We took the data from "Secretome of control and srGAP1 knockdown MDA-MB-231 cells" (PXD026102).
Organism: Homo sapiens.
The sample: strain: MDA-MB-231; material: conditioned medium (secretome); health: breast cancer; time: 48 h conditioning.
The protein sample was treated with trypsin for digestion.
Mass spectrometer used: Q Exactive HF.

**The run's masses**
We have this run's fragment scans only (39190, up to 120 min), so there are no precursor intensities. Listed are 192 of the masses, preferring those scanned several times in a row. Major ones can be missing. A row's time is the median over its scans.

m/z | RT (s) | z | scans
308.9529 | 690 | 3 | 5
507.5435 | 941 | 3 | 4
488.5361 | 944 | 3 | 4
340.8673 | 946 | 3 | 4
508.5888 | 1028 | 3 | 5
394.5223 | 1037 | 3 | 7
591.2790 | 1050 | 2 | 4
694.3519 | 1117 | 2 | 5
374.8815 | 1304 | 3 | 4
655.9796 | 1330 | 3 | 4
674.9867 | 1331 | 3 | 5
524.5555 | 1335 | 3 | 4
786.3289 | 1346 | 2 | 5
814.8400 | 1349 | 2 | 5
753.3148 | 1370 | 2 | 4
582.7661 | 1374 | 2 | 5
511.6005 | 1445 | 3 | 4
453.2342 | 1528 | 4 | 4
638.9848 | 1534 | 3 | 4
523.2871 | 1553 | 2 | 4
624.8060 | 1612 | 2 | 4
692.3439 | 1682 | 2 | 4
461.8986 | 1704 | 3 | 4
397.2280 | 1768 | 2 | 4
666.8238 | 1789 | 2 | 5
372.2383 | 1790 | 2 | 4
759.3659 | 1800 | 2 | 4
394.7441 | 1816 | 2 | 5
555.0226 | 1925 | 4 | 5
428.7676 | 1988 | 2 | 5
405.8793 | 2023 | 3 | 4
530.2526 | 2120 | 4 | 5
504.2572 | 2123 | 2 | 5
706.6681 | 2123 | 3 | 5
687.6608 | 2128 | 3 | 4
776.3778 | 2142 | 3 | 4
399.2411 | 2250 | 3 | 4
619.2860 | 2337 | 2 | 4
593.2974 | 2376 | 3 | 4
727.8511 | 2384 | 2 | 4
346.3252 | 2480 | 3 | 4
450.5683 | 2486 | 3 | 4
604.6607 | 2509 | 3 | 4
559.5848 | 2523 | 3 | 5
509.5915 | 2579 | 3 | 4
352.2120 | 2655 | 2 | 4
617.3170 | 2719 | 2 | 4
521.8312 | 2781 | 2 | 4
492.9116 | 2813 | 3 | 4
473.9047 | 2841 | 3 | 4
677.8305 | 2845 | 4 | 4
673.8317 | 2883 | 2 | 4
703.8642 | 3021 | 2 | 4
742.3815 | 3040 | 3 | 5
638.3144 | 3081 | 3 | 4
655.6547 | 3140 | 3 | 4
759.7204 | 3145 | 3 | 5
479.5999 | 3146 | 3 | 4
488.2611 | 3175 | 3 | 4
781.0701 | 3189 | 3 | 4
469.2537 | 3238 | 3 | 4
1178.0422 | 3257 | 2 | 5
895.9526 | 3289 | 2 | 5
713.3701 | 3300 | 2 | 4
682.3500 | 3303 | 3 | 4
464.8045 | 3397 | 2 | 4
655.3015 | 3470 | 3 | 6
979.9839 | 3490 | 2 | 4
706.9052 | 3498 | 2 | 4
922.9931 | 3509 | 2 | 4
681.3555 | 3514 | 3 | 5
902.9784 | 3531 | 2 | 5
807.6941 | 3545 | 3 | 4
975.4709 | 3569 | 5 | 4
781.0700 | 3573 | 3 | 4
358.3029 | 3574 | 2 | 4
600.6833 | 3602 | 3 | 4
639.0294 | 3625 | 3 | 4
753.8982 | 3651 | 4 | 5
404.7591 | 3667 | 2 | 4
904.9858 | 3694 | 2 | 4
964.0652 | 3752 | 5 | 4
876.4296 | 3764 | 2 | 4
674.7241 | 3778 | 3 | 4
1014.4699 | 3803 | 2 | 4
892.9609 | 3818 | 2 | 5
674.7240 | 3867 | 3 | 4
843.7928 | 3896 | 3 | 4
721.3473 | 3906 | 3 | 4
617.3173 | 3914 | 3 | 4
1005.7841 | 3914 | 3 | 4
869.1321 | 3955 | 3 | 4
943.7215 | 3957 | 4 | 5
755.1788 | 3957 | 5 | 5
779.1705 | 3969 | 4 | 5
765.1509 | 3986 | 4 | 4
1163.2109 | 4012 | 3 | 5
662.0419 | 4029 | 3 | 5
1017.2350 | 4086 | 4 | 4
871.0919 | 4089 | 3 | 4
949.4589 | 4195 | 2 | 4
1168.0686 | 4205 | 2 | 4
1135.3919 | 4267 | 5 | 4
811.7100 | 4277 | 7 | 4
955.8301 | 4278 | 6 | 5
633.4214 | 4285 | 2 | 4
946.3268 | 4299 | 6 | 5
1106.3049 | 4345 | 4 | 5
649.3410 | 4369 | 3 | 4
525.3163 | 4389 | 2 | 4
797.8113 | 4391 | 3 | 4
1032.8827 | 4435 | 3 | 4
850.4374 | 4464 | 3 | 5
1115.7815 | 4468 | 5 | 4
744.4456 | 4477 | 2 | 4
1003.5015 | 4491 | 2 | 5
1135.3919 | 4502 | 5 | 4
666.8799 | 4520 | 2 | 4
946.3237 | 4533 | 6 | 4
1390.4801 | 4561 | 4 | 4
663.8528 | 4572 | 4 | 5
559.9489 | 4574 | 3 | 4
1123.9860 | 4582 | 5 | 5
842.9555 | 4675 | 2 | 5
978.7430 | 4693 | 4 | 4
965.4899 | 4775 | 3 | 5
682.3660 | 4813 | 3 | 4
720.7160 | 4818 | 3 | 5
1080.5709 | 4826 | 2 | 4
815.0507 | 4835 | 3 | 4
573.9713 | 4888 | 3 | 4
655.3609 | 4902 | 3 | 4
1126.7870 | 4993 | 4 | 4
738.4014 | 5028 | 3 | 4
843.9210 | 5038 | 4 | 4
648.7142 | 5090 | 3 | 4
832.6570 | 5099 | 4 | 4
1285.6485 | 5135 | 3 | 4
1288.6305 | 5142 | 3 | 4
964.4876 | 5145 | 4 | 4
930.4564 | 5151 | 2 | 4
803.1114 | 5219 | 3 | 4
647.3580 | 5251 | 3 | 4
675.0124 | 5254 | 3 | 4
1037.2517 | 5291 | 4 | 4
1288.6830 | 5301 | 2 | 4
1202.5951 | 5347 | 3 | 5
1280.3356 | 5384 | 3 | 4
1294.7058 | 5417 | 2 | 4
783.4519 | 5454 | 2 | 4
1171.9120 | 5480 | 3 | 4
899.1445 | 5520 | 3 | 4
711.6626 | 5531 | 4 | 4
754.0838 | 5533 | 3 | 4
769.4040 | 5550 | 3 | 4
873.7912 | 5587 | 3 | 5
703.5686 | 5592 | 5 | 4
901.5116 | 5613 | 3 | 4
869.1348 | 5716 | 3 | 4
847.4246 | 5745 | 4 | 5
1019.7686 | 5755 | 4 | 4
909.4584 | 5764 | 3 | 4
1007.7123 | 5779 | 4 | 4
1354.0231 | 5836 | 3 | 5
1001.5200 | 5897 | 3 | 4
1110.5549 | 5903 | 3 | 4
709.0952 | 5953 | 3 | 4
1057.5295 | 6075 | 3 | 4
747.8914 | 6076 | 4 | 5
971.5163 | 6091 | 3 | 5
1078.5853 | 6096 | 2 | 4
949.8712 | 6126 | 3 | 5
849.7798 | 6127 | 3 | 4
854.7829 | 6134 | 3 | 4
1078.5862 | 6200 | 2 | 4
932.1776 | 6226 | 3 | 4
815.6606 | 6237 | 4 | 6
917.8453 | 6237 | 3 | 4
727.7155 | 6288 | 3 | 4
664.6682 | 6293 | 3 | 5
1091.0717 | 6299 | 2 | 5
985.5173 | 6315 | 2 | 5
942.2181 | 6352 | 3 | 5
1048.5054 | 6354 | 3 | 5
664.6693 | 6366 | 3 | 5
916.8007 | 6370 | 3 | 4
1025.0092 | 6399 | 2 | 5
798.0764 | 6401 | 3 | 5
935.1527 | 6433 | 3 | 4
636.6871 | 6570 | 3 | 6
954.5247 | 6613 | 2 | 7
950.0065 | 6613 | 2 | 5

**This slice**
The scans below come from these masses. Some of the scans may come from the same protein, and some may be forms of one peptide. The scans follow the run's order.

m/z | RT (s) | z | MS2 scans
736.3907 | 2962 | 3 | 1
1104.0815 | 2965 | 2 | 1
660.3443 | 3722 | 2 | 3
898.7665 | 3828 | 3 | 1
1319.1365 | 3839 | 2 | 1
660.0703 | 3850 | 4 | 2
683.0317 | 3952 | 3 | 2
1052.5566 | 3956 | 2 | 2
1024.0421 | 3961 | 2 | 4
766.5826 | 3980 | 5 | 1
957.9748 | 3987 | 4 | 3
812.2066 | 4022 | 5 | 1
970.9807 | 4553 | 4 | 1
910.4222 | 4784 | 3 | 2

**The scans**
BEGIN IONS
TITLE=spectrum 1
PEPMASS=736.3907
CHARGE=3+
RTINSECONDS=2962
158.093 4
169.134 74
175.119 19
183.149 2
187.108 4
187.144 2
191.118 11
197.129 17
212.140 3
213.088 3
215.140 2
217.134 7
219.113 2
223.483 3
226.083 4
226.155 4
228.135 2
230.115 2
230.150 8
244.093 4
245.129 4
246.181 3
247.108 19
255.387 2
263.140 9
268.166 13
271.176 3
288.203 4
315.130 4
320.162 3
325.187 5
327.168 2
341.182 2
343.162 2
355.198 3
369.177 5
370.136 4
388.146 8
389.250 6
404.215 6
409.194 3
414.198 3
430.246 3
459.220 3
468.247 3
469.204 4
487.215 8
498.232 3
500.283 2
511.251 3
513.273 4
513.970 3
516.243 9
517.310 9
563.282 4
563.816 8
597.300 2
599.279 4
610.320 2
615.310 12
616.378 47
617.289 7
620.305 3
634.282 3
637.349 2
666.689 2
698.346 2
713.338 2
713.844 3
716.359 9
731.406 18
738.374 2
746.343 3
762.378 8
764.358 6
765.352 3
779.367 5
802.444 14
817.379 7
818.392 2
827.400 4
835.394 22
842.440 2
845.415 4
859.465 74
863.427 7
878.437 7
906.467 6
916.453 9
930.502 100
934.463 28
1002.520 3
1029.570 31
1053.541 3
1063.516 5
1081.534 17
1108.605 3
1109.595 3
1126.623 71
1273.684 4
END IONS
Identified fragments: 158.093 = y_1-NH3 | 169.134 = internal PV-CO | 175.119 = y_1 | 187.144 = internal TL-CO | 191.118 = a_2 | 197.129 = internal PV | 212.140 = internal TK-H2O | 215.140 = internal TL | 217.134 = internal FP-CO | 219.113 = b_2 | 228.135 = internal VQ | 230.115 = internal QT | 230.150 = internal TK | 244.093 = internal GAD | 245.129 = internal FP | 268.166 = internal PVA | 271.176 = y_2-NH3 | 288.203 = y_2 | 315.130 = internal AGAD | 320.162 = b_3 | 325.187 = internal PVAG | 343.162 = internal DVQ | 389.250 = y_3 | 409.194 = b_9-H2O^2 | 414.198 = internal ADVQ | 430.246 = b_4-H2O | 459.220 = b_10-NH3^2 | 500.283 = y_4-NH3 | 511.251 = internal PVAGAD | 517.310 = y_4 | 563.282 = b_5 | 563.816 = y_11^2 | 616.378 = y_5 | 620.305 = b_6 | 637.349 = y_12^2 | 731.406 = y_6 | 746.343 = b_8-H2O | 764.358 = b_8 | 802.444 = y_7 | 817.379 = b_9-H2O | 835.394 = b_9 | 842.440 = y_8-NH3 | 859.465 = y_8 | 906.467 = a_10 | 916.453 = b_10-H2O | 930.502 = y_9 | 934.463 = b_10 | 1029.570 = y_10 | 1053.541 = a_11 | 1063.516 = b_11-H2O | 1081.534 = b_11 | 1108.605 = y_11-H2O | 1109.595 = y_11-NH3 | 1126.623 = y_11 | 1273.684 = y_12
Interpretation: AFTKN[Deamidated]GSGAVFPVAGADVQTLR (98%)

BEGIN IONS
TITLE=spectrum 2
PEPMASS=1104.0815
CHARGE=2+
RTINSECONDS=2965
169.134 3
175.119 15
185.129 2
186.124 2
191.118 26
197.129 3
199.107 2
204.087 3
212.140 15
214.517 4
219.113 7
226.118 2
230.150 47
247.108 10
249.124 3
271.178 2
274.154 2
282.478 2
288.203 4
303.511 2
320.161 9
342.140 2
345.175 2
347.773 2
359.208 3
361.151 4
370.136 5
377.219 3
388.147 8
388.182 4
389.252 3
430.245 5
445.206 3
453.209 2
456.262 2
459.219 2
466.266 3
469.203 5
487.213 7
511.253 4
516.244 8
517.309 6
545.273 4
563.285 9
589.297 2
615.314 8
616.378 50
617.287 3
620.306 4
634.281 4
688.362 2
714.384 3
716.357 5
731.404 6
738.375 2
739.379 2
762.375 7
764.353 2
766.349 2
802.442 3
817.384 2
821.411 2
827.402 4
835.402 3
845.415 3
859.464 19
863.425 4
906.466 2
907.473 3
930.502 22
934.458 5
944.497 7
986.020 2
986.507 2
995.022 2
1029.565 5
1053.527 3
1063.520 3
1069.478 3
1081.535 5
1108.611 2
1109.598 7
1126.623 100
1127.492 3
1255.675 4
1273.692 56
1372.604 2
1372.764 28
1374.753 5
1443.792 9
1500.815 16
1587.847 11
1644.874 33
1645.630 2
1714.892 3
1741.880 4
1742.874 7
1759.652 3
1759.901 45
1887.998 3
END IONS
The same neutral mass as scan 1, in a different charge state and at about the same time. Recurring here: scan 1's y_5, y_6, y_7, y_8, y_9, y_10, y_11 and y_12.
Identified fragments: 169.134 = internal PV-CO | 175.119 = y_1 | 191.118 = a_2 | 197.129 = internal PV | 212.140 = internal TK-H2O | 219.113 = b_2 | 230.150 = internal TK | 249.124 = internal FT | 271.178 = y_2-NH3 | 288.203 = y_2 | 320.161 = b_3 | 345.175 = internal TKN[Deamidated] | 359.208 = internal FTK-H2O | 377.219 = internal FTK | 388.182 = internal KN[Deamidated]GS | 389.252 = y_3 | 430.245 = b_4-H2O | 511.253 = internal PVAGAD | 517.309 = y_4 | 545.273 = b_5-H2O | 563.285 = b_5 | 616.378 = y_5 | 620.306 = b_6 | 714.384 = y_6-NH3 | 731.404 = y_6 | 764.353 = b_8 | 802.442 = y_7 | 817.384 = b_9-H2O | 835.402 = b_9 | 859.464 = y_8 | 906.466 = a_10 | 907.473 = a_10+i | 930.502 = y_9 | 934.458 = b_10 | 944.497 = y_19^2 | 986.020 = y_20-H2O^2 | 986.507 = y_20-NH3^2 | 995.022 = y_20^2 | 1029.565 = y_10 | 1063.520 = b_11-H2O | 1081.535 = b_11 | 1108.611 = y_11-H2O | 1109.598 = y_11-NH3 | 1126.623 = y_11 | 1255.675 = y_12-H2O | 1273.692 = y_12 | 1372.764 = y_13 | 1443.792 = y_14 | 1500.815 = y_15 | 1587.847 = y_16 | 1644.874 = y_17 | 1741.880 = y_18-H2O | 1742.874 = y_18-NH3 | 1759.901 = y_18 | 1887.998 = y_19
Interpretation: AFTKN[Deamidated]GSGAVFPVAGADVQTLR (99%)

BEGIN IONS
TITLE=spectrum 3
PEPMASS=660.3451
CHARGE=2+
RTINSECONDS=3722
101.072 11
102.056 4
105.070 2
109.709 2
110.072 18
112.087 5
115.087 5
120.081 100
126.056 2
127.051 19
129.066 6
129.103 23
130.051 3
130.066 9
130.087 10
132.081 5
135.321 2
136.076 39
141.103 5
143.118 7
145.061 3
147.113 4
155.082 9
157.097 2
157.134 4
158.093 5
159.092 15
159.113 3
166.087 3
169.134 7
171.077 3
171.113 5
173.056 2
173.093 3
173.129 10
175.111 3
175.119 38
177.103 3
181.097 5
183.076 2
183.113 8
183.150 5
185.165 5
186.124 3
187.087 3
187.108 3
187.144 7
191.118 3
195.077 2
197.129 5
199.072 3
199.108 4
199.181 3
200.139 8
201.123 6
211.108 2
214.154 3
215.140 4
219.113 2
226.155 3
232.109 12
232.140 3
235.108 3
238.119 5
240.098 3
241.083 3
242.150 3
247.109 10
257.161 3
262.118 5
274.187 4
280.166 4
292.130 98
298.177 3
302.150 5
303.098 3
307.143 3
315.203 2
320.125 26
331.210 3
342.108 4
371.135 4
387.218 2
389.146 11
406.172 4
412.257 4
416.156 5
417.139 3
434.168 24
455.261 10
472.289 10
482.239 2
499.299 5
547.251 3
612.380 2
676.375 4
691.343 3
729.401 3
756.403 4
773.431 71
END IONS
Identified fragments: 112.087 = imm R-NH3 | 120.081 = imm F | 145.061 = a_1 | 155.082 = internal PG | 158.093 = y_1-NH3 | 171.113 = internal PT-CO | 173.129 = internal TV-CO | 175.119 = y_1 | 181.097 = internal PT-H2O | 183.113 = internal TV-H2O | 199.108 = internal PT | 201.123 = internal TV | 257.161 = y_2-NH3 | 262.118 = internal FN | 274.187 = y_2 | 280.166 = internal PTV-H2O | 292.130 = a_2 | 298.177 = internal PTV | 302.150 = internal PGF | 320.125 = b_2 | 387.218 = y_7^2 | 406.172 = a_3 | 416.156 = b_3-H2O | 417.139 = b_3-NH3 | 434.168 = b_3 | 455.261 = y_4-NH3 | 472.289 = y_4 | 547.251 = b_4 | 676.375 = y_6 | 756.403 = y_7-NH3 | 773.431 = y_7
Interpretation: D[Carbamidomethyl]FNIPGFPTVR (50%); or [Carbamidomethyl]-DFNIPGFPTVR (35%)
Too few site-determining ions to place the modification firmly.

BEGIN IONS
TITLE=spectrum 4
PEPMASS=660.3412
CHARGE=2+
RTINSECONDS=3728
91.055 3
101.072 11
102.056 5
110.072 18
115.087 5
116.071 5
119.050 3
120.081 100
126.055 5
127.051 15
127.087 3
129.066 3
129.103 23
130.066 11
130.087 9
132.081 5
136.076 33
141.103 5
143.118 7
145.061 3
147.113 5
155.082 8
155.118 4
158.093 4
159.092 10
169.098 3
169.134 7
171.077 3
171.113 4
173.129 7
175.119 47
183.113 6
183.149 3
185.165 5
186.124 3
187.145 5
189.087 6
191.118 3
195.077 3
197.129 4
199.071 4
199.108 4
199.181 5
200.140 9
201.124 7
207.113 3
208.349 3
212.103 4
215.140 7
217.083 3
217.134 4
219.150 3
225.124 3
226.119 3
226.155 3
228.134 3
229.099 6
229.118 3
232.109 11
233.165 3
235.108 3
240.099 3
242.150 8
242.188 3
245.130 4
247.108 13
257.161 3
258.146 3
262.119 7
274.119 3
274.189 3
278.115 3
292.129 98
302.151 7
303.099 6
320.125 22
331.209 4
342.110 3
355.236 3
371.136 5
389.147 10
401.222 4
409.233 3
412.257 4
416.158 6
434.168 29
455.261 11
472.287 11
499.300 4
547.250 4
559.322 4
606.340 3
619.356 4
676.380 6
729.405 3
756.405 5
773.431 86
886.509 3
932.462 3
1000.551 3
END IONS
Identified fragments: 120.081 = imm F | 127.087 = internal PG-CO | 145.061 = a_1 | 155.082 = internal PG | 158.093 = y_1-NH3 | 171.113 = internal PT-CO | 173.129 = internal TV-CO | 175.119 = y_1 | 183.113 = internal TV-H2O | 199.108 = internal PT | 200.140 = internal NI-CO | 201.124 = internal TV | 217.134 = internal FP-CO | 228.134 = internal NI | 245.130 = internal FP | 257.161 = y_2-NH3 | 262.119 = internal FN | 274.189 = y_2 | 292.129 = a_2 | 302.151 = internal PGF | 320.125 = b_2 | 416.158 = b_3-H2O | 434.168 = b_3 | 455.261 = y_4-NH3 | 472.287 = y_4 | 547.250 = b_4 | 619.356 = y_5 | 676.380 = y_6 | 756.405 = y_7-NH3 | 773.431 = y_7 | 886.509 = y_8 | 1000.551 = y_9
Interpretation: D[Carbamidomethyl]FNIPGFPTVR (35%); or [Carbamidomethyl]-DFNIPGFPTVR (30%)
Too few site-determining ions to place the modification firmly.

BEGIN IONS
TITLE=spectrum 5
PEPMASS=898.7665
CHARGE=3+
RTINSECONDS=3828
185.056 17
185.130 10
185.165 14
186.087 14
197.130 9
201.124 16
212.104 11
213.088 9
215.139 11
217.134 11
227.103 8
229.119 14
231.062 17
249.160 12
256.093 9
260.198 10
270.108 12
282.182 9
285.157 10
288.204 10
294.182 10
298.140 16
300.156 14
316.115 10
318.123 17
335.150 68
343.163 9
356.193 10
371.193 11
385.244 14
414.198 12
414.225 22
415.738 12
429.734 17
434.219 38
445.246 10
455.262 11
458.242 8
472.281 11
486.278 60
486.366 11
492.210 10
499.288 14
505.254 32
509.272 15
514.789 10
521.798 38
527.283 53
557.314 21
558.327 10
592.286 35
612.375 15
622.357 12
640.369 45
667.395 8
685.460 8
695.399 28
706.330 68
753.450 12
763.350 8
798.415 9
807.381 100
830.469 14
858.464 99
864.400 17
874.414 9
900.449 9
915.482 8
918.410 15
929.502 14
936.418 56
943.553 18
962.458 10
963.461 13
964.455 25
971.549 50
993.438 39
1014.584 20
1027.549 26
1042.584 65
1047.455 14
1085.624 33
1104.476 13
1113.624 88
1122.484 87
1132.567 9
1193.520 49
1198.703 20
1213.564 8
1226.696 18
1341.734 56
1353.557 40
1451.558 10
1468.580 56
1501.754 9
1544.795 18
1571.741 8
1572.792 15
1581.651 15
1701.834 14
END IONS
Identified fragments: 185.130 = internal AL | 201.124 = internal LD-CO | 229.119 = internal LD | 282.182 = internal PAL | 300.156 = internal ALD | 316.115 = internal E[Carbamidomethyl]E | 318.123 = y_2-NH3 | 335.150 = y_2 | 371.193 = internal AALD | 414.225 = b_3 | 429.734 = b_7^2 | 434.219 = y_3 | 445.246 = internal PALY | 486.278 = b_8^2 | 505.254 = y_4 | 521.798 = b_9^2 | 557.314 = b_10^2 | 558.327 = internal PALYL | 592.286 = y_5 | 695.399 = b_6 | 706.330 = y_6 | 807.381 = y_7 | 830.469 = a_7 | 858.464 = b_7 | 918.410 = y_8-H2O | 936.418 = y_8 | 943.553 = a_8 | 971.549 = b_8 | 1014.584 = a_9 | 1042.584 = b_9 | 1085.624 = a_10 | 1104.476 = y_9-H2O | 1113.624 = b_10 | 1122.484 = y_9 | 1193.520 = y_10 | 1198.703 = a_11 | 1226.696 = b_11 | 1341.734 = b_12 | 1353.557 = y_11 | 1451.558 = y_12-NH3 | 1468.580 = y_12 | 1501.754 = b_13 | 1572.792 = b_14 | 1581.651 = y_13
Interpretation: AWRPALYLAALDC[Carbamidomethyl]AE[Carbamidomethyl]ETNSAVC[Carbamidomethyl]R (60%); or AWRPALYLAALDC[Carbamidomethyl]AEE[Carbamidomethyl]TNSAVC[Carbamidomethyl]R (10%)
Too few site-determining ions to place the modification firmly.

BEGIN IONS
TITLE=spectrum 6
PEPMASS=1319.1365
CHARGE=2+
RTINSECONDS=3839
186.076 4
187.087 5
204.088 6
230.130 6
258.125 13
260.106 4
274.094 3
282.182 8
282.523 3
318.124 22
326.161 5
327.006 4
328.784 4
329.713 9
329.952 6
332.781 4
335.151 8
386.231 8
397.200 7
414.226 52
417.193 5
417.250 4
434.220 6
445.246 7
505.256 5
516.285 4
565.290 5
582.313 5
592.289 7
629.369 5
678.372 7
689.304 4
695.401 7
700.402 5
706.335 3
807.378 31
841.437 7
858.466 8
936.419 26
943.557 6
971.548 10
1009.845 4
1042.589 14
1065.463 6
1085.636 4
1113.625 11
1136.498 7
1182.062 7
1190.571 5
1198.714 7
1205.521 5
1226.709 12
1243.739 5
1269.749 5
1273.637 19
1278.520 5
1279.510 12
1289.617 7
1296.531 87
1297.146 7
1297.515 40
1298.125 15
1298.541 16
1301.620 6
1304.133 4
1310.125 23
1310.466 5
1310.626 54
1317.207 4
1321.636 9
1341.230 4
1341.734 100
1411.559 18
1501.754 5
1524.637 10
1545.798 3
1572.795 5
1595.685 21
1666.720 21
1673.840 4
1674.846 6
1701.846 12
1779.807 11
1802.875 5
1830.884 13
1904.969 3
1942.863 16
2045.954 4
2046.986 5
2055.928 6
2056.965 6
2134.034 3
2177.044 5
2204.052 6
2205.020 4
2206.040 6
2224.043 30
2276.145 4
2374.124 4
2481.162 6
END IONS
Identified fragments: 230.130 = a_2 | 258.125 = b_2 | 260.106 = internal VC[Carbamidomethyl] | 282.182 = internal PAL | 318.124 = y_2-NH3 | 335.151 = y_2 | 386.231 = a_3 | 397.200 = b_3-NH3 | 414.226 = b_3 | 417.193 = y_3-NH3 | 434.220 = y_3 | 445.246 = internal PALY | 505.256 = y_4 | 565.290 = b_5-NH3 | 582.313 = b_5 | 592.289 = y_5 | 629.369 = internal PALYLA | 678.372 = b_6-NH3 | 689.304 = y_6-NH3 | 695.401 = b_6 | 706.335 = y_6 | 807.378 = y_7 | 841.437 = b_7-NH3 | 858.466 = b_7 | 936.419 = y_8 | 943.557 = a_8 | 971.548 = b_8 | 1042.589 = b_9 | 1065.463 = y_9 | 1113.625 = b_10 | 1136.498 = y_10 | 1182.062 = y_21-NH3^2 | 1190.571 = y_21^2 | 1198.714 = a_11 | 1226.709 = b_11 | 1278.520 = y_11-H2O | 1279.510 = y_11-NH3 | 1296.531 = y_11 | 1310.125 = p-H2O^2 | 1310.626 = p-NH3^2 | 1341.734 = b_12 | 1411.559 = y_12 | 1501.754 = b_13 | 1524.637 = y_13 | 1572.795 = b_14 | 1595.685 = y_14 | 1666.720 = y_15 | 1673.840 = a_15 | 1674.846 = a_15+i | 1701.846 = b_15 | 1779.807 = y_16 | 1830.884 = b_16 | 1942.863 = y_17 | 2055.928 = y_18 | 2204.052 = b_20 | 2206.040 = y_20-H2O | 2224.043 = y_20
Interpretation: AWRPALYLAALDC[Carbamidomethyl]AEETNSAVC[Carbamidomethyl]R (99%)

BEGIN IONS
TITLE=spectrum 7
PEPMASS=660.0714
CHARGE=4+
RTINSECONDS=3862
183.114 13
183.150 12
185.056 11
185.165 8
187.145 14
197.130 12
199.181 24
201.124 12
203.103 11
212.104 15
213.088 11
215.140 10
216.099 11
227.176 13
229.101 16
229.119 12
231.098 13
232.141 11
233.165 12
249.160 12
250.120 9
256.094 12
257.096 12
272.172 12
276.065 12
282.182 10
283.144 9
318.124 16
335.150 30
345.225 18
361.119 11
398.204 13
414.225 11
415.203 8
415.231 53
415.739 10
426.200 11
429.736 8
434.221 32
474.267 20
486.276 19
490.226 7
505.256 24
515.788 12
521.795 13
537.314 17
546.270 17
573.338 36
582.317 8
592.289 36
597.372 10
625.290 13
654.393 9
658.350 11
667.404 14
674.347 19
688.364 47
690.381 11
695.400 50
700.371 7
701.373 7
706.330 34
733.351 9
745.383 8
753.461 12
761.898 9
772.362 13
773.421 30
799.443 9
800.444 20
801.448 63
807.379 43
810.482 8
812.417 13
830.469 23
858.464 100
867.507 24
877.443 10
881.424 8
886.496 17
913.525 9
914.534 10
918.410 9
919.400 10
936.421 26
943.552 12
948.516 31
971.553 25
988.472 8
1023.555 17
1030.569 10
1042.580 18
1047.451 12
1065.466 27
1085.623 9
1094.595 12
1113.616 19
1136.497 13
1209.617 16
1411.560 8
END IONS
The same neutral mass as scan 6, at another charge and at about the same time. Recurring here: scan 6's y_4, y_5, y_6, y_7, y_8, y_9, y_10 and y_12.
Identified fragments: 282.182 = internal PAL | 318.124 = y_2-NH3 | 335.150 = y_2 | 361.119 = internal C[Carbamidomethyl]AE | 414.225 = b_3 | 429.736 = b_7^2 | 434.221 = y_3 | 486.276 = b_8^2 | 505.256 = y_4 | 521.795 = b_9^2 | 582.317 = b_5 | 592.289 = y_5 | 667.404 = a_6 | 695.400 = b_6 | 706.330 = y_6 | 807.379 = y_7 | 830.469 = a_7 | 858.464 = b_7 | 918.410 = y_8-H2O | 919.400 = y_8-NH3 | 936.421 = y_8 | 943.552 = a_8 | 971.553 = b_8 | 1042.580 = b_9 | 1047.451 = y_9-H2O | 1065.466 = y_9 | 1085.623 = a_10 | 1113.616 = b_10 | 1136.497 = y_10 | 1411.560 = y_12
Interpretation: AWRPALYLAALDC[Carbamidomethyl]AEETNSAVC[Carbamidomethyl]R (99%)

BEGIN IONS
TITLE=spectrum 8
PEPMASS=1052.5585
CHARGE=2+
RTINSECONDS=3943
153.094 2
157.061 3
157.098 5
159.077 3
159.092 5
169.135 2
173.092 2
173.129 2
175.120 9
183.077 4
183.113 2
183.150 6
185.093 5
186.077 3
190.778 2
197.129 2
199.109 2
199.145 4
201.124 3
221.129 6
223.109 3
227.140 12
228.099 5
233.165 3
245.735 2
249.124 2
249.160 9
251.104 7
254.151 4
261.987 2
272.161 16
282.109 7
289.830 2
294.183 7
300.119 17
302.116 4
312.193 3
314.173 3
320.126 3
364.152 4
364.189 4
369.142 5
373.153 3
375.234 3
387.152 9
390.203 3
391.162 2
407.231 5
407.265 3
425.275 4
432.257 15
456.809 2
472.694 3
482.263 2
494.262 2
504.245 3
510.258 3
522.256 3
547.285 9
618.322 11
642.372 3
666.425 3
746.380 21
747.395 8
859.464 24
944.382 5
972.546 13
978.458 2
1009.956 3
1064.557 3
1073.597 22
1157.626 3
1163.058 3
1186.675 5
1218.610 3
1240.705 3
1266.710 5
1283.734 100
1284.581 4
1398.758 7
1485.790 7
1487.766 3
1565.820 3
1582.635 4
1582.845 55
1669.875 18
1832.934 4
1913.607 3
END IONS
Identified fragments: 157.098 = internal SP-CO | 159.077 = b_2 | 173.129 = internal TV-CO | 175.120 = y_1 | 183.113 = internal TV-H2O | 185.093 = internal SP | 201.124 = internal TV | 223.109 = internal YS-CO | 251.104 = internal YS | 254.151 = b_3-H2O | 272.161 = b_3 | 282.109 = internal PSD-H2O | 294.183 = internal PLT-H2O | 300.119 = internal PSD | 312.193 = internal PLT | 364.189 = internal LYS | 375.234 = y_3 | 387.152 = internal SPSD | 425.275 = internal PLTL | 494.262 = a_5 | 504.245 = b_5-H2O | 510.258 = internal PSDPL | 522.256 = b_5 | 547.285 = y_4 | 618.322 = y_5 | 642.372 = y_11^2 | 746.380 = y_6 | 859.464 = y_7 | 972.546 = y_8 | 1073.597 = y_9 | 1186.675 = y_10 | 1266.710 = y_11-NH3 | 1283.734 = y_11 | 1398.758 = y_12 | 1485.790 = y_13 | 1565.820 = y_14-NH3 | 1582.845 = y_14 | 1669.875 = y_15 | 1832.934 = y_16
Interpretation: SALYSPSDPLTLLQAD[Carbamidomethyl]TVR (55%)

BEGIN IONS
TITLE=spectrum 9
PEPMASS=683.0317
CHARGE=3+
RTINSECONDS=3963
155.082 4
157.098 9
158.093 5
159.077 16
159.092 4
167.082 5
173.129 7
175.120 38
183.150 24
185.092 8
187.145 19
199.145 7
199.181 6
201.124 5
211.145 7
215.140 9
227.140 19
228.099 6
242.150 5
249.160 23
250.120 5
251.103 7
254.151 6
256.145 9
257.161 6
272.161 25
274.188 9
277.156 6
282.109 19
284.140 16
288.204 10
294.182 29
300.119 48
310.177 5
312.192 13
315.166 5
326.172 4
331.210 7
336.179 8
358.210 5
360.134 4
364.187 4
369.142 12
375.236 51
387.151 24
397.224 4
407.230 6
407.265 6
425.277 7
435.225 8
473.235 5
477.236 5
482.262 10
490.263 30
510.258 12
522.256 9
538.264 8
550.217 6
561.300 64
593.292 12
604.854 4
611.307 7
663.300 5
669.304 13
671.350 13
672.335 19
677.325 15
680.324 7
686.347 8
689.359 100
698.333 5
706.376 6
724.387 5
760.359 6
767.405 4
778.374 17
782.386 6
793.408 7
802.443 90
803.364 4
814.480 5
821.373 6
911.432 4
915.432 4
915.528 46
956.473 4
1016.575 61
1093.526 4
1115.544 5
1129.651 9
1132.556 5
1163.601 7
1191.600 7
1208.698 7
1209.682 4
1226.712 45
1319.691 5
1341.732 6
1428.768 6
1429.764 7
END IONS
Identified fragments: 157.098 = internal SP-CO | 158.093 = y_1-NH3 | 159.077 = b_2 | 167.082 = internal SP-H2O | 173.129 = internal TV-CO | 175.120 = y_1 | 183.150 = internal PL-CO | 185.092 = internal SP | 187.145 = internal LT-CO | 201.124 = internal TV | 211.145 = internal PL | 215.140 = internal LT | 242.150 = internal LQ | 249.160 = internal LY-CO | 251.103 = internal YS | 254.151 = b_3-H2O | 257.161 = y_2-NH3 | 272.161 = b_3 | 274.188 = y_2 | 277.156 = internal LY | 282.109 = internal PSD-H2O | 294.182 = internal PLT-H2O | 300.119 = internal PSD | 312.192 = internal PLT | 326.172 = internal DPL | 336.179 = y_6-H2O^2 | 358.210 = y_3-NH3 | 364.187 = internal LYS | 375.236 = y_3 | 387.151 = internal SPSD | 407.230 = a_4 | 425.277 = internal PLTL | 435.225 = b_4 | 473.235 = y_4-NH3 | 490.263 = y_4 | 510.258 = internal PSDPL | 522.256 = b_5 | 561.300 = y_5 | 604.854 = y_11-H2O^2 | 611.307 = internal PSDPLT | 671.350 = y_6-H2O | 672.335 = y_6-NH3 | 689.359 = y_6 | 706.376 = y_13-NH3^2 | 802.443 = y_7 | 803.364 = b_8-H2O | 821.373 = b_8 | 915.528 = y_8 | 1016.575 = y_9 | 1129.651 = y_10 | 1132.556 = b_11 | 1208.698 = y_11-H2O | 1209.682 = y_11-NH3 | 1226.712 = y_11 | 1341.732 = y_12 | 1428.768 = y_13 | 1429.764 = y_13+i
Interpretation: SALYSPSDPLTLLQADTVR (99%)

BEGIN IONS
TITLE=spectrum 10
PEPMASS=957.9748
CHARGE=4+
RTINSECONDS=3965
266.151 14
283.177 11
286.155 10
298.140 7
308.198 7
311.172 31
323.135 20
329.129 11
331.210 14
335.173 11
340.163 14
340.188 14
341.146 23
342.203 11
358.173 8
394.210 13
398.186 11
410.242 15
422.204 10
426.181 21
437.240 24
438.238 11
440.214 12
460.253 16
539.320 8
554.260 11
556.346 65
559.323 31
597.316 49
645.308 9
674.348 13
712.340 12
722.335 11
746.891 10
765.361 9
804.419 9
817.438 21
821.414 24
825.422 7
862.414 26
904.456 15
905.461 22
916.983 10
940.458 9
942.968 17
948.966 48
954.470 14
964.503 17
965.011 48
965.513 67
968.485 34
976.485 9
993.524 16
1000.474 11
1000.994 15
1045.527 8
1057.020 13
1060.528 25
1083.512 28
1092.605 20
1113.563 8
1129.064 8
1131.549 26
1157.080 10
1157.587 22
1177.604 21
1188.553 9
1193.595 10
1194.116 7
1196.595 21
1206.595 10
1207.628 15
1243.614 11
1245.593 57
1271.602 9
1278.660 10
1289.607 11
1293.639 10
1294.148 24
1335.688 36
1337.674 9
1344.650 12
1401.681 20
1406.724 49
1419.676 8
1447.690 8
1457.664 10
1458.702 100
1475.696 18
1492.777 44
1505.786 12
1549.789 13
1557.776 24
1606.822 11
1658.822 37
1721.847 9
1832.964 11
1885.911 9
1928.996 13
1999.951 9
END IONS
Identified fragments: 342.203 = b_3 | 597.316 = y_5 | 645.308 = b_11^2 | 712.340 = y_6 | 746.891 = y_13^2 | 825.422 = y_7 | 954.470 = y_8 | 965.011 = y_17^2 | 965.513 = y_17^2+i | 1083.512 = y_9 | 1129.064 = y_20^2 | 1177.604 = y_21^2 | 1188.553 = b_10 | 1196.595 = y_10 | 1271.602 = b_11-H2O | 1289.607 = b_11 | 1447.690 = a_12 | 1457.664 = b_12-H2O | 1475.696 = b_12 | 1492.777 = y_13 | 1928.996 = y_17
Interpretation: LIDALESHH[Carbamidomethyl]DTWPPAC[Carbamidomethyl]PPLEPAKLEEIDGFFAR (15%); or LIDALESH[Carbamidomethyl]HDTWPPAC[Carbamidomethyl]PPLEPAKLEEIDGFFAR (15%)
Too few site-determining ions to place the modification firmly.

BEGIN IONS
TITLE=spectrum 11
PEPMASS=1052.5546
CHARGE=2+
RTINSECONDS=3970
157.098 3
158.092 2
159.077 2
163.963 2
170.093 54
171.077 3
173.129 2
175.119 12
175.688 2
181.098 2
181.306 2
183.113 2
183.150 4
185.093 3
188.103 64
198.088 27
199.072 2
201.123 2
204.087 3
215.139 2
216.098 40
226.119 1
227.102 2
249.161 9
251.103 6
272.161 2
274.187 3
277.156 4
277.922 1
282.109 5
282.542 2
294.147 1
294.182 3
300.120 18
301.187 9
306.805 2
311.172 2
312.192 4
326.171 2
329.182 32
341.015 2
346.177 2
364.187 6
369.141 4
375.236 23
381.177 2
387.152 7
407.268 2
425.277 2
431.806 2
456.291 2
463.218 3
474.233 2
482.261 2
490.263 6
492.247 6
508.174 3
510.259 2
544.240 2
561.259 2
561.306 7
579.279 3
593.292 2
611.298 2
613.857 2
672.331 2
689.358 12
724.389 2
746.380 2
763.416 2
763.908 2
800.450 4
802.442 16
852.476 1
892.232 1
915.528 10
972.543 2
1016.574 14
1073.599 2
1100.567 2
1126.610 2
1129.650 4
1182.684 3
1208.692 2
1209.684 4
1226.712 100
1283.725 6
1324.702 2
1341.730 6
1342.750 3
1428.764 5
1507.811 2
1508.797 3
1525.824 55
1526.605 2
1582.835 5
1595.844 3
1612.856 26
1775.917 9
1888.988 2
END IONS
Relative to scan 9, the neutral mass is about 57.02 Da heavier. Recurring here: scan 9's y_6, y_7, y_8, y_9, y_10, y_11, y_12 and y_13. Moved by the same mass: scan 9's b_2 to 216.098, b_3 to 329.182, b_4 to 492.247, b_5 to 579.279.
Identified fragments: 157.098 = internal SP-CO | 158.092 = y_1-NH3 | 173.129 = internal TV-CO | 175.119 = y_1 | 183.113 = internal TV-H2O | 185.093 = internal SP | 188.103 = a_2 | 198.088 = b_2-H2O | 201.123 = internal TV | 215.139 = internal LT | 216.098 = b_2 | 249.161 = internal LY-CO | 251.103 = internal YS | 274.187 = y_2 | 277.156 = internal LY | 282.109 = internal PSD-H2O | 294.182 = internal PLT-H2O | 300.120 = internal PSD | 301.187 = a_3 | 311.172 = b_3-H2O | 312.192 = internal PLT | 326.171 = internal DPL | 329.182 = b_3 | 346.177 = internal LYS-H2O | 364.187 = internal LYS | 375.236 = y_3 | 387.152 = internal SPSD | 425.277 = internal PLTL | 474.233 = b_4-H2O | 490.263 = y_4 | 492.247 = b_4 | 510.259 = internal PSDPL | 579.279 = b_5 | 613.857 = y_11^2 | 672.331 = y_6-NH3 | 689.358 = y_6 | 763.416 = y_14^2 | 802.442 = y_7 | 915.528 = y_8 | 1016.574 = y_9 | 1129.650 = y_10 | 1208.692 = y_11-H2O | 1209.684 = y_11-NH3 | 1226.712 = y_11 | 1324.702 = y_12-NH3 | 1341.730 = y_12 | 1428.764 = y_13 | 1507.811 = y_14-H2O | 1508.797 = y_14-NH3 | 1525.824 = y_14 | 1612.856 = y_15 | 1775.917 = y_16 | 1888.988 = y_17
Interpretation: [Carbamidomethyl]-SALYSPSDPLTLLQADTVR (70%)

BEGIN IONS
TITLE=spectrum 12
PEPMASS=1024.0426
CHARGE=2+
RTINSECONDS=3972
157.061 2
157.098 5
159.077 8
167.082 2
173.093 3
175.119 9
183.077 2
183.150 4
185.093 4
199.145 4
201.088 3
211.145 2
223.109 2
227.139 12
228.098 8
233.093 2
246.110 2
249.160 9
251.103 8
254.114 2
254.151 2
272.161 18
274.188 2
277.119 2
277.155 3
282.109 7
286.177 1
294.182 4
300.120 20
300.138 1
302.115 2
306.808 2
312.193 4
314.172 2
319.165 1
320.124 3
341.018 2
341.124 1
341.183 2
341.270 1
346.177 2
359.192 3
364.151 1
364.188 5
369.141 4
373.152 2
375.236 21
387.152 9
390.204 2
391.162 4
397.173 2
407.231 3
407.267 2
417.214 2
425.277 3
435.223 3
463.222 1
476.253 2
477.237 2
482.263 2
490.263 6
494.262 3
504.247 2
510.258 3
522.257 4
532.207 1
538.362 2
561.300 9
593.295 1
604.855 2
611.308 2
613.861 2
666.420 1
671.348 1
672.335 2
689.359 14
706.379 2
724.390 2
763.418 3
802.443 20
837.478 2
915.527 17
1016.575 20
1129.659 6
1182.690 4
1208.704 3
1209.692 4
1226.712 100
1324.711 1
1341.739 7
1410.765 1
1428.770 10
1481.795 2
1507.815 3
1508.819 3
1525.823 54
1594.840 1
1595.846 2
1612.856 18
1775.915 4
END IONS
Same neutral mass as scan 9, at another charge and at about the same time. The peaks in common include that scan's y_6, y_7, y_8, y_9, y_10, y_11, y_12 and y_13.
Identified fragments: 157.098 = internal SP-CO | 159.077 = b_2 | 167.082 = internal SP-H2O | 175.119 = y_1 | 183.150 = internal PL-CO | 185.093 = internal SP | 211.145 = internal PL | 223.109 = internal YS-CO | 233.093 = internal YS-H2O | 249.160 = internal LY-CO | 251.103 = internal YS | 254.151 = b_3-H2O | 272.161 = b_3 | 274.188 = y_2 | 277.155 = internal LY | 282.109 = internal PSD-H2O | 294.182 = internal PLT-H2O | 300.120 = internal PSD | 312.193 = internal PLT | 346.177 = internal LYS-H2O | 364.188 = internal LYS | 375.236 = y_3 | 387.152 = internal SPSD | 397.173 = internal PSDP | 407.231 = a_4 | 417.214 = b_4-H2O | 425.277 = internal PLTL | 435.223 = b_4 | 490.263 = y_4 | 494.262 = a_5 | 504.247 = b_5-H2O | 510.258 = internal PSDPL | 522.257 = b_5 | 538.362 = internal PLTLL | 561.300 = y_5 | 604.855 = y_11-H2O^2 | 611.308 = internal PSDPLT | 613.861 = y_11^2 | 666.420 = internal PLTLLQ | 671.348 = y_6-H2O | 672.335 = y_6-NH3 | 689.359 = y_6 | 706.379 = y_13-NH3^2 | 763.418 = y_14^2 | 802.443 = y_7 | 915.527 = y_8 | 1016.575 = y_9 | 1129.659 = y_10 | 1208.704 = y_11-H2O | 1209.692 = y_11-NH3 | 1226.712 = y_11 | 1324.711 = y_12-NH3 | 1341.739 = y_12 | 1410.765 = y_13-H2O | 1428.770 = y_13 | 1507.815 = y_14-H2O | 1508.819 = y_14-H2O+i | 1525.823 = y_14 | 1594.840 = y_15-H2O | 1595.846 = y_15-H2O+i | 1612.856 = y_15 | 1775.915 = y_16
Interpretation: SALYSPSDPLTLLQADTVR (99%)

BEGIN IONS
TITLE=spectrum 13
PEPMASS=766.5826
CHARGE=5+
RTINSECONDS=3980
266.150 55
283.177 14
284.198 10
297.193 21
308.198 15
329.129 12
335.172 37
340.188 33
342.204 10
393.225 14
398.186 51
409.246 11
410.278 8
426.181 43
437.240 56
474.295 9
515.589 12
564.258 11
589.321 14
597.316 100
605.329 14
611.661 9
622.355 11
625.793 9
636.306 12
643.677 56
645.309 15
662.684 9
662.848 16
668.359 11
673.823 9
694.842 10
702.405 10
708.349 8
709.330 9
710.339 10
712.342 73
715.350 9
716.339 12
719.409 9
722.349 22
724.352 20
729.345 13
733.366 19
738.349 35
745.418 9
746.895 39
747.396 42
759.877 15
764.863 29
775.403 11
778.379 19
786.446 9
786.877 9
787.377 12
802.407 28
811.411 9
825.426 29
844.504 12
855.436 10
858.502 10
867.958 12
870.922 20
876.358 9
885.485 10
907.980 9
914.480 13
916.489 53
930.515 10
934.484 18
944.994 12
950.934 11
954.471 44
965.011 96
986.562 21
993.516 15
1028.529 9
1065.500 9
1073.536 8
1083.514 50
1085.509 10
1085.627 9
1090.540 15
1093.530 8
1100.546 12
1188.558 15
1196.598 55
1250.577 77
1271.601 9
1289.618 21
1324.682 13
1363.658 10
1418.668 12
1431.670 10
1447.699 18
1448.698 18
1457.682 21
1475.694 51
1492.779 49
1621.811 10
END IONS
Identified fragments: 266.150 = internal PPA | 297.193 = internal PAK | 308.198 = internal PPL | 329.129 = internal PAC[Carbamidomethyl] | 340.188 = internal PLE | 342.204 = b_3 | 393.225 = y_3 | 410.278 = internal PAKL | 426.181 = internal PPAC[Carbamidomethyl] | 437.240 = internal PPLE | 597.316 = y_5 | 605.329 = internal PPLEPA | 636.306 = b_11-H2O^2 | 643.677 = y_17^3 | 645.309 = b_11^2 | 662.848 = y_11^2 | 668.359 = internal PAKLEE | 712.342 = y_6 | 729.345 = b_12-H2O^2 | 738.349 = b_12^2 | 746.895 = y_13^2 | 747.396 = y_13^2+i | 786.877 = b_13^2 | 787.377 = b_13^2+i | 802.407 = y_14-H2O^2 | 811.411 = y_14^2 | 825.426 = y_7 | 867.958 = y_15^2 | 870.922 = b_15^2 | 907.980 = y_16-NH3^2 | 916.489 = y_16^2 | 950.934 = b_16^2 | 954.471 = y_8 | 965.011 = y_17^2 | 1065.500 = y_9-H2O | 1073.536 = b_9 | 1083.514 = y_9 | 1188.558 = b_10 | 1196.598 = y_10 | 1271.601 = b_11-H2O | 1289.618 = b_11 | 1324.682 = y_11 | 1447.699 = a_12 | 1448.698 = a_12+i | 1457.682 = b_12-H2O | 1475.694 = b_12 | 1492.779 = y_13 | 1621.811 = y_14
Interpretation: LIDALESH[Carbamidomethyl]HDTWPPAC[Carbamidomethyl]PPLEPAKLEEIDGFFAR (30%); or LIDALESHH[Carbamidomethyl]DTWPPAC[Carbamidomethyl]PPLEPAKLEEIDGFFAR (30%); or LIDALE[Carbamidomethyl]SHHDTWPPAC[Carbamidomethyl]PPLEPAKLEEIDGFFAR (5%)
Too few site-determining ions to place the modification firmly.

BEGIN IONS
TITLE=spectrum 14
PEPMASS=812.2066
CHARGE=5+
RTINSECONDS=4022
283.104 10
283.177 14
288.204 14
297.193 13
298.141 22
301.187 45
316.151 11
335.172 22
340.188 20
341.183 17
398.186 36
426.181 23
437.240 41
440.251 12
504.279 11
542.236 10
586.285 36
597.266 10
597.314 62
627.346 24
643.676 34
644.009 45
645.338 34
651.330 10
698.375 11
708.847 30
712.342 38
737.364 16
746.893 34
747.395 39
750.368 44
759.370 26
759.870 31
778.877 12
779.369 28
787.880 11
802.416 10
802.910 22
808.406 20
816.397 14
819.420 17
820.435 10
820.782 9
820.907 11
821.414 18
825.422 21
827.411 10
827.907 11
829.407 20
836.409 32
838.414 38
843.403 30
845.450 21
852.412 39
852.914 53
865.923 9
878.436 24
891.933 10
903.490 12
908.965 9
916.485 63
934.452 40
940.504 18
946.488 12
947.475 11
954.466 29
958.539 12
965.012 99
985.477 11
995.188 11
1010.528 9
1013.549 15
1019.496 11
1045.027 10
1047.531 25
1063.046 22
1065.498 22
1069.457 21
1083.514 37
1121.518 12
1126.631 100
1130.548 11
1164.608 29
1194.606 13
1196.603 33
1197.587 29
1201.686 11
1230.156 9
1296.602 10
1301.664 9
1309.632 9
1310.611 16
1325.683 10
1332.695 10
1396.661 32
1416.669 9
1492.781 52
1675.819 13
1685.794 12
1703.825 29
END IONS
Identified fragments: 297.193 = internal PAK | 298.141 = internal EPA | 340.188 = internal PLE | 341.183 = b_6-NH3^2 | 426.181 = internal PPAC[Carbamidomethyl] | 437.240 = internal PPLE | 597.314 = y_5 | 627.346 = b_5 | 643.676 = y_17^3 | 644.009 = y_17^3+i | 651.330 = b_11^2 | 698.375 = b_6 | 708.847 = b_12^2 | 712.342 = y_6 | 746.893 = y_13^2 | 747.395 = y_13^2+i | 750.368 = b_13-H2O^2 | 759.370 = b_13^2 | 759.870 = b_13^2+i | 802.416 = y_14-H2O^2 | 802.910 = y_14-NH3^2 | 808.406 = y_7-NH3 | 825.422 = y_7 | 843.403 = b_14-H2O^2 | 852.412 = b_14^2 | 852.914 = b_14^2+i | 891.933 = b_15-H2O^2 | 916.485 = y_16^2 | 940.504 = b_8 | 954.466 = y_8 | 965.012 = y_17^2 | 1010.528 = b_9-NH3 | 1045.027 = y_18^2 | 1065.498 = y_9-H2O | 1083.514 = y_9 | 1164.608 = b_10 | 1196.603 = y_10 | 1301.664 = b_11 | 1492.781 = y_13 | 1675.819 = a_14 | 1685.794 = b_14-H2O | 1703.825 = b_14
Interpretation: ERLIDALESHHDTWPPAC[Carbamidomethyl]PPLEPAKLEEIDGFFAR (99%)

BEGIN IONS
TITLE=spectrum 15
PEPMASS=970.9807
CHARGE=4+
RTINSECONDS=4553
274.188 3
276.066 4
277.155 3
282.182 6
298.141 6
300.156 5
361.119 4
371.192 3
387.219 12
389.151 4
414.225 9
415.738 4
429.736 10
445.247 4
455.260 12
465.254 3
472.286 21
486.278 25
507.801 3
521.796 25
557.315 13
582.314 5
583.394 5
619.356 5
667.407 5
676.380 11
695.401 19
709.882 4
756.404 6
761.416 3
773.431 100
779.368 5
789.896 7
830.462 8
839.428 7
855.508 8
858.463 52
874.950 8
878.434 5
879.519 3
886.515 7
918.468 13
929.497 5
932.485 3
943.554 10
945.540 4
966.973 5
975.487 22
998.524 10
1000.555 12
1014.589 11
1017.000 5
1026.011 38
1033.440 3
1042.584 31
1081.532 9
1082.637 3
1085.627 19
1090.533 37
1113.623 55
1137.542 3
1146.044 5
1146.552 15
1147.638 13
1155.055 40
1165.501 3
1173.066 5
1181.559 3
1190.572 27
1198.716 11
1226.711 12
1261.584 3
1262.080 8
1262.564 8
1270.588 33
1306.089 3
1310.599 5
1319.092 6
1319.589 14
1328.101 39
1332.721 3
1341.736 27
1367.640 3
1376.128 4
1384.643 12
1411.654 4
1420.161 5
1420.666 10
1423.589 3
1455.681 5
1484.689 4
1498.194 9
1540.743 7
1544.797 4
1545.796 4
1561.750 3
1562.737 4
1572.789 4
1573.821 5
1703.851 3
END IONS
Relative to scan 6, the neutral mass is about 1243.64 Da heavier. Shared peaks include that scan's b_5, b_6, b_7, b_9, b_10, b_11, b_12 and b_14.
Identified fragments: 274.188 = y_2 | 276.066 = internal DC[Carbamidomethyl] | 277.155 = internal LY | 282.182 = internal PAL | 300.156 = internal ALD | 361.119 = internal C[Carbamidomethyl]AE | 371.192 = internal AALD | 387.219 = y_7^2 | 389.151 = internal LDC[Carbamidomethyl] | 414.225 = b_3 | 429.736 = b_7^2 | 445.247 = internal PALY | 455.260 = y_4-NH3 | 472.286 = y_4 | 486.278 = b_8^2 | 521.796 = b_9^2 | 557.315 = b_10^2 | 582.314 = b_5 | 619.356 = y_5 | 667.407 = a_6 | 676.380 = y_6 | 695.401 = b_6 | 709.882 = y_12^2 | 756.404 = y_7-NH3 | 773.431 = y_7 | 789.896 = y_13^2 | 839.428 = y_14^2 | 858.463 = b_7 | 874.950 = y_15^2 | 886.515 = y_8 | 918.468 = y_16^2 | 966.973 = y_17-NH3^2 | 975.487 = y_17^2 | 1000.555 = y_9 | 1014.589 = a_9 | 1017.000 = y_18-H2O^2 | 1026.011 = y_18^2 | 1042.584 = b_9 | 1081.532 = y_19-H2O^2 | 1085.627 = a_10 | 1090.533 = y_19^2 | 1113.623 = b_10 | 1146.044 = y_20-H2O^2 | 1155.055 = y_20^2 | 1181.559 = y_21-H2O^2 | 1190.572 = y_21^2 | 1198.716 = a_11 | 1226.711 = b_11 | 1261.584 = y_22-H2O^2 | 1262.080 = y_22-NH3^2 | 1270.588 = y_22^2 | 1319.092 = y_23-H2O^2 | 1319.589 = y_23-NH3^2 | 1328.101 = y_23^2 | 1341.736 = b_12 | 1367.640 = b_24^2 | 1376.128 = y_24-NH3^2 | 1384.643 = y_24^2 | 1411.654 = y_25-NH3^2 | 1420.161 = y_25^2 | 1420.666 = y_25^2+i | 1455.681 = y_26^2 | 1498.194 = b_26^2 | 1544.797 = a_14 | 1545.796 = a_14+i | 1561.750 = y_13-NH3 | 1572.789 = b_14
Interpretation: AWRPALYLAALDC[Carbamidomethyl]AEETNSAVC[Carbamidomethyl]RDFNIPGFPTVR (99%)

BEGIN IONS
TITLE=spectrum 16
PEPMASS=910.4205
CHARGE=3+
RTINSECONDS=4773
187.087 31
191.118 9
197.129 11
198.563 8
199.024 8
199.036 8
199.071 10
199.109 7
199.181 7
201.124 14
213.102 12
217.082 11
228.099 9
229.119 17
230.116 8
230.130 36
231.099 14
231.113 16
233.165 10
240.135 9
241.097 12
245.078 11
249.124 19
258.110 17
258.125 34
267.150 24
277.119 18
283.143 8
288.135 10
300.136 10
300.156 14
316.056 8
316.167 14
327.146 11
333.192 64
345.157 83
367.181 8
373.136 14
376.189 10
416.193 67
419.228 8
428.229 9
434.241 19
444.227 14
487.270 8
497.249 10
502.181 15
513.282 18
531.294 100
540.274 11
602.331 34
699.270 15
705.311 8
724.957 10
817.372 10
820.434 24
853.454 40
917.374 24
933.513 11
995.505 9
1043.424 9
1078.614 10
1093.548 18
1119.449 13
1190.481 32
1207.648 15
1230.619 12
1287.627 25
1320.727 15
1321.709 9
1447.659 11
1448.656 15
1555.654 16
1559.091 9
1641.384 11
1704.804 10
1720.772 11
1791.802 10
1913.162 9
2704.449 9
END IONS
Identified fragments: 199.109 = internal PT | 201.124 = internal VE-CO | 229.119 = internal VE | 230.130 = internal AW-CO | 249.124 = internal EF-CO | 258.125 = internal AW | 277.119 = internal EF | 288.135 = internal TW | 300.156 = internal AVE | 316.167 = y_2-NH3 | 327.146 = b_3-H2O | 333.192 = y_2 | 345.157 = b_3 | 376.189 = internal VEF | 416.193 = b_4 | 428.229 = internal AWAV | 434.241 = y_3 | 497.249 = b_5-H2O | 513.282 = y_4-H2O | 531.294 = y_4 | 602.331 = y_5 | 817.372 = y_13^2 | 820.434 = y_7 | 933.513 = y_8 | 1093.548 = y_9 | 1230.619 = y_10 | 1287.627 = y_11 | 1447.659 = y_12 | 1448.656 = y_12+i | 1720.772 = y_14 | 1791.802 = y_15
Interpretation: SAWAVEFFASWC[Carbamidomethyl]GHC[Carbamidomethyl]IAFAPTWK (99%)

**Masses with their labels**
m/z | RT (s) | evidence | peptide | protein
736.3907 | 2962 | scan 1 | AFTKN[Deamidated]GSGAVFPVAGADVQTLR | QSOX1
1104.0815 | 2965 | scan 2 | AFTKN[Deamidated]GSGAVFPVAGADVQTLR | QSOX1
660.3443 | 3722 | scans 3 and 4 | D[Carbamidomethyl]FNIPGFPTVR (site uncertain) | QSOX1
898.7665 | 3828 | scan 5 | AWRPALYLAALDC[Carbamidomethyl]AE[Carbamidomethyl]ETNSAVC[Carbamidomethyl]R (uncertain) | QSOX1, if the peptide is right
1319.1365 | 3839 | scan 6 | AWRPALYLAALDC[Carbamidomethyl]AEETNSAVC[Carbamidomethyl]R | QSOX1
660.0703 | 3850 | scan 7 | AWRPALYLAALDC[Carbamidomethyl]AEETNSAVC[Carbamidomethyl]R | QSOX1
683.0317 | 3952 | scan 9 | SALYSPSDPLTLLQADTVR | QSOX1
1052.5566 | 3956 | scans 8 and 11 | [Carbamidomethyl]-SALYSPSDPLTLLQADTVR (uncertain) | QSOX1, if the peptide is right
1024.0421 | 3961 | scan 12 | SALYSPSDPLTLLQADTVR | QSOX1
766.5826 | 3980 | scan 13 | LIDALESH[Carbamidomethyl]HDTWPPAC[Carbamidomethyl]PPLEPAKLEEIDGFFAR (only a guess) | QSOX1, if the peptide is right
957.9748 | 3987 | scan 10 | LIDALESHH[Carbamidomethyl]DTWPPAC[Carbamidomethyl]PPLEPAKLEEIDGFFAR (only a guess) | QSOX1, if the peptide is right
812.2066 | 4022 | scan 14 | ERLIDALESHHDTWPPAC[Carbamidomethyl]PPLEPAKLEEIDGFFAR | QSOX1
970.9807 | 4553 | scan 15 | AWRPALYLAALDC[Carbamidomethyl]AEETNSAVC[Carbamidomethyl]RDFNIPGFPTVR | QSOX1
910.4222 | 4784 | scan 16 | SAWAVEFFASWC[Carbamidomethyl]GHC[Carbamidomethyl]IAFAPTWK | QSOX1

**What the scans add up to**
- Scans 1, 2, 3, 6, 7, 9, 12, 14, 15 and 16: 7 peptides of Sulfhydryl oxidase 1 (QSOX1, O00391). These scans cover residues 33-51, 59-81, 89-122 and 126-182 of its 747 residues. Scans 4, 5, 8, 10, 11 and 13 may belong here too.